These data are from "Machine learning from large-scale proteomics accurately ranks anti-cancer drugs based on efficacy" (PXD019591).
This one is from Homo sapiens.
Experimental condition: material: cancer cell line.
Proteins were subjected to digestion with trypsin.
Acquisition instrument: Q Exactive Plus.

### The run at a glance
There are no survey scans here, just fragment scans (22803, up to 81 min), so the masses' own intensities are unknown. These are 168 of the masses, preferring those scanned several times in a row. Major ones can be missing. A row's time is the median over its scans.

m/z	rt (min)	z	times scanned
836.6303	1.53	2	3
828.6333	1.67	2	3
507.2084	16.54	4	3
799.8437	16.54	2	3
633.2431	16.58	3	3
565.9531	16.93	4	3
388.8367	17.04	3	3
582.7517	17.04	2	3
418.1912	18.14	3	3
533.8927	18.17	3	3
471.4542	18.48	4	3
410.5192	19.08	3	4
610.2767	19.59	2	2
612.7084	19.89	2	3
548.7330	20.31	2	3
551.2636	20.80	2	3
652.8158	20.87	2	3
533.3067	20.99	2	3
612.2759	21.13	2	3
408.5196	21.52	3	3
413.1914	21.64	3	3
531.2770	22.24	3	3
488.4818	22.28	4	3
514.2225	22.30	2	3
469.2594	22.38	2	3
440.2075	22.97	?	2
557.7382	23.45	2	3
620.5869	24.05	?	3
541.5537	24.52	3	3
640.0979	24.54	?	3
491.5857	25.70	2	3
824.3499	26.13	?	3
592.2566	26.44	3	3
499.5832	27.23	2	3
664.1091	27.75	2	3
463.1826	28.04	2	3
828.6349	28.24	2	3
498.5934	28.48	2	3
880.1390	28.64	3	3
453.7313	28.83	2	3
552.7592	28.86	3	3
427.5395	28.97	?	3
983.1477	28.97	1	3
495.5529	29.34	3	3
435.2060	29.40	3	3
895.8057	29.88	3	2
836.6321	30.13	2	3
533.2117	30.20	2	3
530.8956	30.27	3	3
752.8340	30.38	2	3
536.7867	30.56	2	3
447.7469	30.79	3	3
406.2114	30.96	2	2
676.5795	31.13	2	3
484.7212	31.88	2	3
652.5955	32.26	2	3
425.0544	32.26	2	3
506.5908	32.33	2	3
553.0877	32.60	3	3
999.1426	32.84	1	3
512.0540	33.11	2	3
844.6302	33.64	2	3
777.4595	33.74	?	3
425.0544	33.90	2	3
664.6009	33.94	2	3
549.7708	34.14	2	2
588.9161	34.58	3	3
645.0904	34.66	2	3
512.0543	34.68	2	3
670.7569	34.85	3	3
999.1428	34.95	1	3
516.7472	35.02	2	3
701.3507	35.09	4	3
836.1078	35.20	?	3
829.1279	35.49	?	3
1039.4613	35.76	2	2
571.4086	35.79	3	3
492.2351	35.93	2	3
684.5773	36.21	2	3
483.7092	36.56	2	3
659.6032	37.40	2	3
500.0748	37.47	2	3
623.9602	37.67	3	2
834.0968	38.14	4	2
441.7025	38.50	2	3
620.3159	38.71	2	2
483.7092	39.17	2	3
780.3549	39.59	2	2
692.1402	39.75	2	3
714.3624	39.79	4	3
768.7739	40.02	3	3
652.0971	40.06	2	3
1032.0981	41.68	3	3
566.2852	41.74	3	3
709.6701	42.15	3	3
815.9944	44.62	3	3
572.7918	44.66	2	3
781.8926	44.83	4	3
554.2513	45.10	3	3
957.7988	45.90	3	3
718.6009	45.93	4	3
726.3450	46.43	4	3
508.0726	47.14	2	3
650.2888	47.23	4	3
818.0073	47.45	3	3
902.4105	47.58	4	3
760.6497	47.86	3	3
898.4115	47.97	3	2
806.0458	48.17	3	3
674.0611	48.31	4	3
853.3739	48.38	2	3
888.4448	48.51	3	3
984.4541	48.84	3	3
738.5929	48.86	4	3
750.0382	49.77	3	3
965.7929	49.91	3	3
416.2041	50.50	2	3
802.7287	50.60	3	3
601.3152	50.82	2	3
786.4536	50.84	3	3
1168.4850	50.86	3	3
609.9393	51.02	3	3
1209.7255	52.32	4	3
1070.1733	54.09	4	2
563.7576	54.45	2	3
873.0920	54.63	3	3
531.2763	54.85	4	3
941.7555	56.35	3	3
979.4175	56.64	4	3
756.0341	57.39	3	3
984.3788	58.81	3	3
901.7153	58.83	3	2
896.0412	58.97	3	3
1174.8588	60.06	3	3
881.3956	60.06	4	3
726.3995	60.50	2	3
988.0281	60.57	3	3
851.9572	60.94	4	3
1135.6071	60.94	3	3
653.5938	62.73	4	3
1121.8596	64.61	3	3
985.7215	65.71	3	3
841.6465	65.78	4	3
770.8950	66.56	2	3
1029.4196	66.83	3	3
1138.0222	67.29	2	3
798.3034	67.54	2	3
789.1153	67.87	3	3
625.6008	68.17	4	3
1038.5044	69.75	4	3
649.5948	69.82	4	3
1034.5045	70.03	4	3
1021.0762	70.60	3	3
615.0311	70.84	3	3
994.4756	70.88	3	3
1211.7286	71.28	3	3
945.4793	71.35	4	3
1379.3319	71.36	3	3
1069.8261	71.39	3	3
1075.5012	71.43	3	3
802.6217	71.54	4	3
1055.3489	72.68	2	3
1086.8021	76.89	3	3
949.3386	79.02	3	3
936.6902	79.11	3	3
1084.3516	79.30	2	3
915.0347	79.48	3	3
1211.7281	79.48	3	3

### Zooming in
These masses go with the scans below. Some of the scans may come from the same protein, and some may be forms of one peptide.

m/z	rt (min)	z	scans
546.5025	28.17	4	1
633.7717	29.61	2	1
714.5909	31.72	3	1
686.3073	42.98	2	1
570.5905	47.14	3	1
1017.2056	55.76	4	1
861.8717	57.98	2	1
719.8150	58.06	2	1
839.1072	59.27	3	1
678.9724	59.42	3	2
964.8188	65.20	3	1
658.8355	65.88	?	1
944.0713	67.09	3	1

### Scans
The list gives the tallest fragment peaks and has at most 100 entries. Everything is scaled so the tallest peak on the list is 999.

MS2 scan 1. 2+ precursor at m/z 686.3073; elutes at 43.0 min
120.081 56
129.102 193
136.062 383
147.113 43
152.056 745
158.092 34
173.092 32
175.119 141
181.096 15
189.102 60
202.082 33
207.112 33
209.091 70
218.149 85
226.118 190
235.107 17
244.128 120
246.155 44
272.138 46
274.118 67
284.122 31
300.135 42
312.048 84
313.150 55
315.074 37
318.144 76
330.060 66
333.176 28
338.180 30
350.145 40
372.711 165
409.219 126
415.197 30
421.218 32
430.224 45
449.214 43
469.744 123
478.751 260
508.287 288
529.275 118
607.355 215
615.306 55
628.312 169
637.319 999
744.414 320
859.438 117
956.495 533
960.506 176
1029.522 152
Proposed sequence: S[Phospho]FTPDHVVYAR
ID confidence: fairly confident, 95%
Competing matches: SFT[Phospho]PDHVVYAR - doubtful, 5%
Too few site-determining ions to place the modification firmly.
Interpreted peaks (best match): [(175.12, "y1 +R"), (246.16, "y2 +A"), (409.22, "y3 +Y"), (508.29, "y4 +V"), (607.36, "y5 +V"), (744.41, "y6 +H"), (372.71, "y6(2+)"), (859.44, "y7 +D"), (430.22, "y7(2+)"), (956.50, "y8 +P"), (478.75, "y8(2+)"), (529.28, "y9(2+) +T"), (315.07, "b2 +S[Phospho]F"), (158.09, "y1-17"), (421.22, "y7-18(2+)"), (469.74, "y8-18(2+)"), (318.14, "b3-98"), (415.20, "b4-98"), (637.32, "precursor-98(2+)"), (207.11, "int(YA-28)"), (235.11, "int(YA)"), (350.15, "int(PDH)"), (449.21, "int(PDHV)"), (120.08, "Imm-F")]

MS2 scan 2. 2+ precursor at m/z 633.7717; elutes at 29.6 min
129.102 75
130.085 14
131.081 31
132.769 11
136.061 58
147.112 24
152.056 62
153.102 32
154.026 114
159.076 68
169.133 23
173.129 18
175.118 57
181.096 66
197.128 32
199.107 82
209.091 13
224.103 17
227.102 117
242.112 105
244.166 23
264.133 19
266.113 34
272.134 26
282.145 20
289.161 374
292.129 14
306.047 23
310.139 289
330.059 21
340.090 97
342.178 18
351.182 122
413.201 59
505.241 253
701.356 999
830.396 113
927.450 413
Proposed sequence: SAT[Phospho]PEPVTDNR
ID confidence: fairly confident, 95%
Competing matches: S[Phospho]ATPEPVTDNR - doubtful, 5%
Too few site-determining ions to place the modification firmly.
Interpreted peaks (best match): [(175.12, "y1 +R"), (289.16, "y2 +N"), (701.36, "y6"), (351.18, "y6(2+)"), (830.40, "y7 +E"), (927.45, "y8 +P"), (159.08, "b2 +SA"), (340.09, "b3 +T[Phospho]"), (272.13, "y2-17"), (342.18, "y6-18(2+)"), (242.11, "b3-98"), (131.08, "a2"), (169.13, "int(PV-28)"), (197.13, "int(PV)"), (199.11, "int(PE-28)"), (209.09, "int(PE-18)"), (227.10, "int(PE)"), (413.20, "int(PVTD)")]

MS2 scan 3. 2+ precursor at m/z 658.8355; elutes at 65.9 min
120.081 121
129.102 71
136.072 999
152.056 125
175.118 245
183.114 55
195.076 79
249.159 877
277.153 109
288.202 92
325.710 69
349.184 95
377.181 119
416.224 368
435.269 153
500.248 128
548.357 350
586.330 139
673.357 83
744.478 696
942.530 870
Proposed sequence: YIES[Phospho]PVLFLR
ID confidence: confident, 99%
Competing matches: none found
Interpreted peaks: [(175.12, "y1 +R"), (288.20, "y2 +L"), (435.27, "y3 +F"), (548.36, "y4 +L"), (744.48, "y6 +PV"), (277.15, "b2 +YI"), (942.53, "y8-98"), (249.16, "a2"), (120.08, "Imm-F")]

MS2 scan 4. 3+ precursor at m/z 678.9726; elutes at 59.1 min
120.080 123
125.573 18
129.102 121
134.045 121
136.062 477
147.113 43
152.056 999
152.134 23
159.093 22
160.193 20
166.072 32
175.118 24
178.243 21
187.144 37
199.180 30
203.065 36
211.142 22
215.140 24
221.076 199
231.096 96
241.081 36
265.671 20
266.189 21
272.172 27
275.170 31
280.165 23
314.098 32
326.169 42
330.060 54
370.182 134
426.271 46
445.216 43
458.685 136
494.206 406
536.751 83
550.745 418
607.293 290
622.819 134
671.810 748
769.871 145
Proposed sequence: RGSS[Phospho]PDVHALLEITEESD
ID confidence: leaning, 70%
Competing matches: RGS[Phospho]SPDVHALLEITEESD - doubtful, 20%
Too few site-determining ions to place the modification firmly.
Interpreted peaks (best match): [(134.05, "y1 +D"), (221.08, "y2 +S"), (458.69, "b8(2+)"), (494.21, "b9(2+) +A"), (550.75, "b10(2+) +L"), (607.29, "b11(2+) +L"), (671.81, "b12(2+) +E"), (203.07, "y2-18"), (370.18, "b4-98"), (445.22, "b9-98(2+)"), (622.82, "b12-98(2+)"), (769.87, "b14-18(2+)"), (187.14, "int(IT-28)"), (215.14, "int(IT)"), (231.10, "int(TE)")]

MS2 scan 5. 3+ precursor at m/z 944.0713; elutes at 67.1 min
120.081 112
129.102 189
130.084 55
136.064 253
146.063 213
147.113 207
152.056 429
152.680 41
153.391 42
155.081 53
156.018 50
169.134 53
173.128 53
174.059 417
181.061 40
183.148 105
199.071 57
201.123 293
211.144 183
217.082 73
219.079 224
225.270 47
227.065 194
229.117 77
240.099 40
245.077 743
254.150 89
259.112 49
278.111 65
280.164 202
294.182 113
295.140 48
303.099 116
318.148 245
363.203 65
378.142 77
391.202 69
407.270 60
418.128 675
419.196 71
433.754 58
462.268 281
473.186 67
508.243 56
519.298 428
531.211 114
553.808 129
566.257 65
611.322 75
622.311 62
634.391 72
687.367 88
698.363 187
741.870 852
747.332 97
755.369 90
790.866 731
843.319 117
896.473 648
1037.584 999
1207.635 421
Proposed sequence: [Acetyl]-MEDLDQS[Phospho]PLVSSSDS[Phospho]PPRPQPAFK
ID confidence: confident, 98%
Competing matches: none found
Interpreted peaks: [(147.11, "y1 +K"), (294.18, "y2 +F"), (462.27, "y4 +PA"), (1037.58, "y9"), (519.30, "y9(2+)"), (747.33, "y13(2+)"), (790.87, "y14(2+) +S"), (174.06, "b1 +[Acetyl]-M"), (303.10, "b2 +E"), (418.13, "b3 +D"), (531.21, "b4 +L"), (129.10, "y1-18"), (130.08, "y1-17"), (553.81, "y10-98(2+)"), (611.32, "y11-98(2+)"), (698.36, "y13-98(2+)"), (741.87, "y14-98(2+)"), (896.47, "y17-98(2+)"), (843.32, "b7-98"), (146.06, "a1"), (183.15, "int(PL-28)"), (201.12, "int(DL-28)"), (211.14, "int(PL)"), (217.08, "int(ED-28)"), (227.07, "int(ED-18)"), (229.12, "int(DL)"), (245.08, "int(ED)"), (378.14, "int(S[Phospho]PL)"), (473.19, "int(EDLD)"), (120.08, "Imm-F")]

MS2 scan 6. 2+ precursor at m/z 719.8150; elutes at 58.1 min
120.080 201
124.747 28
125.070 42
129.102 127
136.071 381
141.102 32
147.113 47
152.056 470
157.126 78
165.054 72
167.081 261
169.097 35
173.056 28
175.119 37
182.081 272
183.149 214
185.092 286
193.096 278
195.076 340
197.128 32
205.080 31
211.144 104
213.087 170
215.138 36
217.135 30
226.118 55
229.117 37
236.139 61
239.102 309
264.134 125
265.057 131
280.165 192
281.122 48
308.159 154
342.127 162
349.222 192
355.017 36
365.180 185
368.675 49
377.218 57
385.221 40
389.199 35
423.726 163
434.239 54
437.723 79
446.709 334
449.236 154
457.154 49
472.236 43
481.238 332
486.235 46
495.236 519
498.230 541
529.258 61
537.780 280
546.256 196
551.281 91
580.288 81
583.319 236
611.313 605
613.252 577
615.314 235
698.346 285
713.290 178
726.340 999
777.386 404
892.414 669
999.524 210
Proposed sequence: DPEDRIPS[Phospho]PLGY
ID confidence: confident, 99%
Competing matches: none found
Interpreted peaks: [(182.08, "y1 +Y"), (239.10, "y2 +G"), (449.24, "y4 +PL"), (713.29, "y6 +PS[Phospho]"), (213.09, "b2 +DP"), (342.13, "b3 +E"), (457.15, "b4 +D"), (613.25, "b5 +R"), (726.34, "b6 +I"), (615.31, "y6-98"), (999.52, "y9-98"), (195.08, "b2-18"), (892.41, "b8-98"), (446.71, "b8-98(2+)"), (495.24, "b9-98(2+)"), (580.29, "b11-98(2+)"), (185.09, "a2"), (698.35, "a6"), (183.15, "int(IP-28)"), (211.14, "int(IP)"), (265.06, "int(PS[Phospho])"), (385.22, "int(DRI)"), (498.23, "int(PEDR)"), (611.31, "int(PEDRI)")]

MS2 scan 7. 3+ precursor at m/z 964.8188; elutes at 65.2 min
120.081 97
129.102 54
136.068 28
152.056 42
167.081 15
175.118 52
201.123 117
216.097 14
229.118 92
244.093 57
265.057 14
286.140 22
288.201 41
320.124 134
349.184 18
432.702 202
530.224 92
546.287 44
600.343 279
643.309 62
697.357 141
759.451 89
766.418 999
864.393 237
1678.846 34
Proposed sequence: EVFGDLLLTKPTEASADQLPS[Phospho]PSQLR
ID confidence: tentative, 60%
Competing matches: none found
Interpreted peaks: [(175.12, "y1 +R"), (288.20, "y2 +L"), (600.34, "y5 +PSQ"), (864.39, "y7 +PS[Phospho]"), (432.70, "y7(2+)"), (229.12, "b2 +EV"), (766.42, "y7-98"), (1678.85, "y16-98"), (530.22, "b5-18"), (643.31, "b6-18"), (201.12, "a2"), (216.10, "int(SQ)"), (244.09, "int(DQ)"), (265.06, "int(PS[Phospho])"), (286.14, "int(GDL)"), (320.12, "int(FGD)"), (120.08, "Imm-F")]

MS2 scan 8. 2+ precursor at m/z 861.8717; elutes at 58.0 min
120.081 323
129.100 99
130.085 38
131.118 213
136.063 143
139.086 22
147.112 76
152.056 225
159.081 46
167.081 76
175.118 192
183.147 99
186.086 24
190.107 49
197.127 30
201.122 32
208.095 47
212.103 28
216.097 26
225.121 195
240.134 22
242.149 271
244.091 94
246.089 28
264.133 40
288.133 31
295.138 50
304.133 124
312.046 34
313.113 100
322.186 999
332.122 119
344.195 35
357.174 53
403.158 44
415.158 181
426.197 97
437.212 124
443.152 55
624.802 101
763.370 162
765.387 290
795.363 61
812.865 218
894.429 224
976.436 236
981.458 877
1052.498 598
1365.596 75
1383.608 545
Proposed sequence: LQDS[Phospho]FASETNLDFR
ID confidence: confident, 99%
Competing matches: none found
Interpreted peaks: [(175.12, "y1 +R"), (322.19, "y2 +F"), (437.21, "y3 +D"), (765.39, "y6 +TNL"), (894.43, "y7 +E"), (981.46, "y8 +S"), (1052.50, "y9 +A"), (242.15, "b2 +LQ"), (357.17, "b3 +D"), (1383.61, "y12-98"), (225.12, "b2-17"), (426.20, "b4-98"), (216.10, "int(TN)"), (244.09, "int(QD)"), (120.08, "Imm-F")]

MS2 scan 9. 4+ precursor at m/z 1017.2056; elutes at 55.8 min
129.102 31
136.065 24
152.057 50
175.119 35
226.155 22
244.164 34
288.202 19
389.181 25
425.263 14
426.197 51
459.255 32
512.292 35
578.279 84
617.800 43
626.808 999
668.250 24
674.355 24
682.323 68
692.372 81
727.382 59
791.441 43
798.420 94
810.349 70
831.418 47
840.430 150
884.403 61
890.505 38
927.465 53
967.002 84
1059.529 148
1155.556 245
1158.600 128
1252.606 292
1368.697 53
Proposed sequence: NS[Phospho]PVTKT[Phospho]PPRDLPTIPGVTS[Phospho]PSSDEPPMEASQSHLR
ID confidence: tentative, 55%
Competing matches: NS[Phospho]PVT[Phospho]KTPPRDLPTIPGVTS[Phospho]PSSDEPPMEASQSHLR - doubtful, 10%; NS[Phospho]PVTKTPPRDLPT[Phospho]IPGVTS[Phospho]PSSDEPPMEASQSHLR - doubtful, 5%
Too few site-determining ions to place the modification firmly.
Interpreted peaks (best match): [(175.12, "y1 +R"), (288.20, "y2 +L"), (425.26, "y3 +H"), (512.29, "y4 +S"), (727.38, "y6 +SQ"), (798.42, "y7 +A"), (927.47, "y8 +E"), (1155.56, "y10 +PM"), (578.28, "y10(2+)"), (1252.61, "y11 +P"), (626.81, "y11(2+)"), (884.40, "y16(2+)"), (617.80, "y11-18(2+)"), (682.32, "y12-18(2+)"), (840.43, "b15-98(2+)"), (967.00, "b18-98(2+)")]

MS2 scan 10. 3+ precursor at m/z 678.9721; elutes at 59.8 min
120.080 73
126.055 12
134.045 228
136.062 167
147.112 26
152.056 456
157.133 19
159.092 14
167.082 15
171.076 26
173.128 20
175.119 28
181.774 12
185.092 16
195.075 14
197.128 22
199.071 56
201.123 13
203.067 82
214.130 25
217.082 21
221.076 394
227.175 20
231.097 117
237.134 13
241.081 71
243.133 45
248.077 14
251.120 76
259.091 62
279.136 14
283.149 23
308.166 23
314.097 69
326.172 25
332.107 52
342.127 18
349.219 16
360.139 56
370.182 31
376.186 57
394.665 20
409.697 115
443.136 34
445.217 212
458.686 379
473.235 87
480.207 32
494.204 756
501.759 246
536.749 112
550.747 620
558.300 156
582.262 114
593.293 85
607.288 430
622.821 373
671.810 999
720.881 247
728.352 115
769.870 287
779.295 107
Proposed sequence: RGSS[Phospho]PDVHALLEITEESD
ID confidence: leaning, 70%
Competing matches: RGS[Phospho]SPDVHALLEITEESD - doubtful, 25%
Too few site-determining ions to place the modification firmly.
Interpreted peaks (best match): [(134.05, "y1 +D"), (221.08, "y2 +S"), (214.13, "b2 +RG"), (458.69, "b8(2+)"), (494.20, "b9(2+) +A"), (550.75, "b10(2+) +L"), (607.29, "b11(2+) +L"), (671.81, "b12(2+) +E"), (728.35, "b13(2+) +I"), (203.07, "y2-18"), (332.11, "y3-18"), (283.15, "b3-18"), (370.18, "b4-98"), (582.26, "b6-98"), (409.70, "b8-98(2+)"), (445.22, "b9-98(2+)"), (501.76, "b10-98(2+)"), (558.30, "b11-98(2+)"), (622.82, "b12-98(2+)"), (769.87, "b14-18(2+)"), (199.07, "int(ES-18)"), (217.08, "int(ES)"), (227.18, "int(LL)"), (231.10, "int(TE)"), (237.13, "int(VH)"), (241.08, "int(EE-18)"), (243.13, "int(LE)"), (259.09, "int(EE)"), (342.13, "int(TEE-18)"), (360.14, "int(TEE)")]

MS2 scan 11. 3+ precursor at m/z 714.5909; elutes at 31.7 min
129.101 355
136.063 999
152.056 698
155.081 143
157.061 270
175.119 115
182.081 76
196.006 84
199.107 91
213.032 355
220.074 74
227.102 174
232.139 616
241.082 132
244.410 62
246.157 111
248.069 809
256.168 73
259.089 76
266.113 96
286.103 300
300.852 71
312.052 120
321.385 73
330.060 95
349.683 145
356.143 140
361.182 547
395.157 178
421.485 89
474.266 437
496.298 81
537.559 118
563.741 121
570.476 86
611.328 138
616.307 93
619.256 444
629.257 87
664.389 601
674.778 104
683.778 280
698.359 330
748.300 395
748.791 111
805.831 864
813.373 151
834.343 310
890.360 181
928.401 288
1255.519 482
Proposed sequence: SC[Carbamidomethyl]EGPEEES[Phospho]EDDSHLEGR
ID confidence: confident, 99%
Competing matches: none found
Interpreted peaks: [(175.12, "y1 +R"), (232.14, "y2 +G"), (361.18, "y3 +E"), (474.27, "y4 +L"), (611.33, "y5 +H"), (698.36, "y6 +S"), (349.68, "y6(2+)"), (813.37, "y7 +D"), (928.40, "y8 +D"), (248.07, "b2 +SC[Carbamidomethyl]"), (563.74, "y10-98(2+)"), (1255.52, "y11-98"), (805.83, "y14-98(2+)"), (834.34, "y15-98(2+)"), (220.07, "a2"), (155.08, "int(GP)"), (199.11, "int(PE-28)"), (227.10, "int(PE)"), (356.14, "int(PEE)")]

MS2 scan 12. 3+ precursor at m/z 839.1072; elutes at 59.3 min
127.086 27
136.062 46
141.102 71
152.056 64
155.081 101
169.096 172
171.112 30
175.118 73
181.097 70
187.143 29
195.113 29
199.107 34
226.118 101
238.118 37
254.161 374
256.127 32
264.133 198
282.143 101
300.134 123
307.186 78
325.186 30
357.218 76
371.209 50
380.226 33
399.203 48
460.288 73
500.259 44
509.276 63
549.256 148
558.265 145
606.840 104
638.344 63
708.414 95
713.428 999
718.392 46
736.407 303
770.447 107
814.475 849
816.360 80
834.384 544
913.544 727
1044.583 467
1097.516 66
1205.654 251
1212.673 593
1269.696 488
Proposed sequence: RPAS[Phospho]TAGLPTTLGPAMVTPGVATIR
ID confidence: tentative, 60%
Competing matches: RPAST[Phospho]AGLPTTLGPAMVTPGVATIR - doubtful, 30%
Too few site-determining ions to place the modification firmly.
Interpreted peaks (best match): [(175.12, "y1 +R"), (460.29, "y4 +ATI"), (713.43, "y7 +PGV"), (357.22, "y7(2+)"), (814.48, "y8 +T"), (913.54, "y9 +V"), (1044.58, "y10 +M"), (1212.67, "y12 +PA"), (606.84, "y12(2+)"), (1269.70, "y13 +G"), (254.16, "b2 +RP"), (834.38, "b8"), (307.19, "b3-18"), (736.41, "b8-98"), (558.27, "b11-18(2+)"), (1205.65, "b13-98"), (127.09, "int(GP-28)"), (141.10, "int(PA-28)"), (155.08, "int(GP)"), (169.10, "int(PA)"), (171.11, "int(GL)"), (181.10, "int(PT-18)"), (199.11, "int(PT)"), (226.12, "int(GPA)"), (238.12, "int(TPG-18)"), (256.13, "int(TPG)"), (300.13, "int(PAM)"), (325.19, "int(PGVA)"), (399.20, "int(PAMV)")]

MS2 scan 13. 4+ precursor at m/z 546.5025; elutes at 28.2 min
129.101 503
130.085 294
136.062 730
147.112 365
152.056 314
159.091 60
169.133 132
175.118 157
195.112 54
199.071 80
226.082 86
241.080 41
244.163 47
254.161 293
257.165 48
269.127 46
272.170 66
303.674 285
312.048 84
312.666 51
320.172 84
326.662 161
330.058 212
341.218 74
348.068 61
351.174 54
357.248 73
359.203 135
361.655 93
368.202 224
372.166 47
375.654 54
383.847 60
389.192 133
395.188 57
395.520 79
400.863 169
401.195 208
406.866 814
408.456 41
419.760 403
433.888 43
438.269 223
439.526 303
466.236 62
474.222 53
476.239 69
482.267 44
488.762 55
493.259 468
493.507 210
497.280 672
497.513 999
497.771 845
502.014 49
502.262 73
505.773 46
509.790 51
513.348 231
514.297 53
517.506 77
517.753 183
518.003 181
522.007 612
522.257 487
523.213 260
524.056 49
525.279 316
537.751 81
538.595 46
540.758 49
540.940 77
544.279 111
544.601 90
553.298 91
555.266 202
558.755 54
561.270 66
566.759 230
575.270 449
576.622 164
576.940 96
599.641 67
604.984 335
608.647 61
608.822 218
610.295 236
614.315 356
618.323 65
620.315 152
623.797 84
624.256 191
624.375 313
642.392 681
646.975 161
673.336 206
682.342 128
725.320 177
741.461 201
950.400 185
Proposed sequence: RPNKQEES[Phospho]ES[Phospho]PVERPLK
ID confidence: confident, 99%
Competing matches: none found
Interpreted peaks: [(147.11, "y1 +K"), (357.25, "y3 +PL"), (513.35, "y4 +R"), (642.39, "y5 +E"), (741.46, "y6 +V"), (419.76, "y7(2+) +P"), (254.16, "b2 +RP"), (368.20, "b3 +N"), (129.10, "y1-18"), (130.09, "y1-17"), (624.38, "y5-18"), (351.17, "b3-17"), (303.67, "b5-18(2+)"), (476.24, "b8-98(2+)"), (540.76, "b9-98(2+)"), (624.26, "b10-98(2+)"), (522.01, "precursor-98(4+)"), (482.27, "int(PVER)"), (522.26, "precursor-98(4+) 13C")]

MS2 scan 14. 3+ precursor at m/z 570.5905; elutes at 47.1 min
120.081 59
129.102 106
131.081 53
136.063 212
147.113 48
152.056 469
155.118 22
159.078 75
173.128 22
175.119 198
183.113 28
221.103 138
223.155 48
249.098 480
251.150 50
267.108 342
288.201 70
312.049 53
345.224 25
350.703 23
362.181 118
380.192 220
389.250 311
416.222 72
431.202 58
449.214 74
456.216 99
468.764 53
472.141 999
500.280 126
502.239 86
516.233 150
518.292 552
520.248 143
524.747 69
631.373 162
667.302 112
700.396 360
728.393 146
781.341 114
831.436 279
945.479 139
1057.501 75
Proposed sequence: EHISAENMS[Phospho]LETLR
ID confidence: confident, 99%
Competing matches: none found
Interpreted peaks: [(175.12, "y1 +R"), (288.20, "y2 +L"), (389.25, "y3 +T"), (518.29, "y4 +E"), (631.37, "y5 +L"), (267.11, "b2 +EH"), (380.19, "b3 +I"), (667.30, "b6 +SAE"), (781.34, "b7 +N"), (500.28, "y4-18"), (700.40, "y6-98"), (350.70, "y6-98(2+)"), (831.44, "y7-98"), (416.22, "y7-98(2+)"), (945.48, "y8-98"), (249.10, "b2-18"), (362.18, "b3-18"), (449.21, "b4-18"), (520.25, "b5-18"), (223.16, "int(HI-28)"), (251.15, "int(HI)")]

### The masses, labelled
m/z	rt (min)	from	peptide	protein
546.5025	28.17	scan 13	RPNKQEES[Phospho]ES[Phospho]PVERPLK	SRPK1
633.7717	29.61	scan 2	SAT[Phospho]PEPVTDNR (site uncertain)	RPRD2
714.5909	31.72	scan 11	SC[Carbamidomethyl]EGPEEES[Phospho]EDDSHLEGR	FTO
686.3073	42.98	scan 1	S[Phospho]FTPDHVVYAR (site uncertain)	CAVIN1
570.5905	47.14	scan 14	EHISAENMS[Phospho]LETLR	XRCC4
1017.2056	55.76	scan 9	NS[Phospho]PVTKT[Phospho]PPRDLPTIPGVTS[Phospho]PSSDEPPMEASQSHLR (uncertain)	EIF4EBP1, if the peptide is right
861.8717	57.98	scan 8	LQDS[Phospho]FASETNLDFR	NUP205
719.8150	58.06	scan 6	DPEDRIPS[Phospho]PLGY	RRP7A
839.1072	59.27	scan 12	RPAS[Phospho]TAGLPTTLGPAMVTPGVATIR (site uncertain)	MTSS1
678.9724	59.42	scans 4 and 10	RGSS[Phospho]PDVHALLEITEESD (site uncertain)	CAVIN1
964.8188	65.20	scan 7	EVFGDLLLTKPTEASADQLPS[Phospho]PSQLR (uncertain)	PLCG2, if the peptide is right
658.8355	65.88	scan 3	YIES[Phospho]PVLFLR	TTLL12
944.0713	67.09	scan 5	[Acetyl]-MEDLDQS[Phospho]PLVSSSDS[Phospho]PPRPQPAFK	RTN4

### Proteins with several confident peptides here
- Scans 1, 4 and 10: 2 peptides of Caveolae-associated protein 1 (CAVIN1, Q6NZI2). These scans cover residues 300-310 and 363-380 of its 390 residues.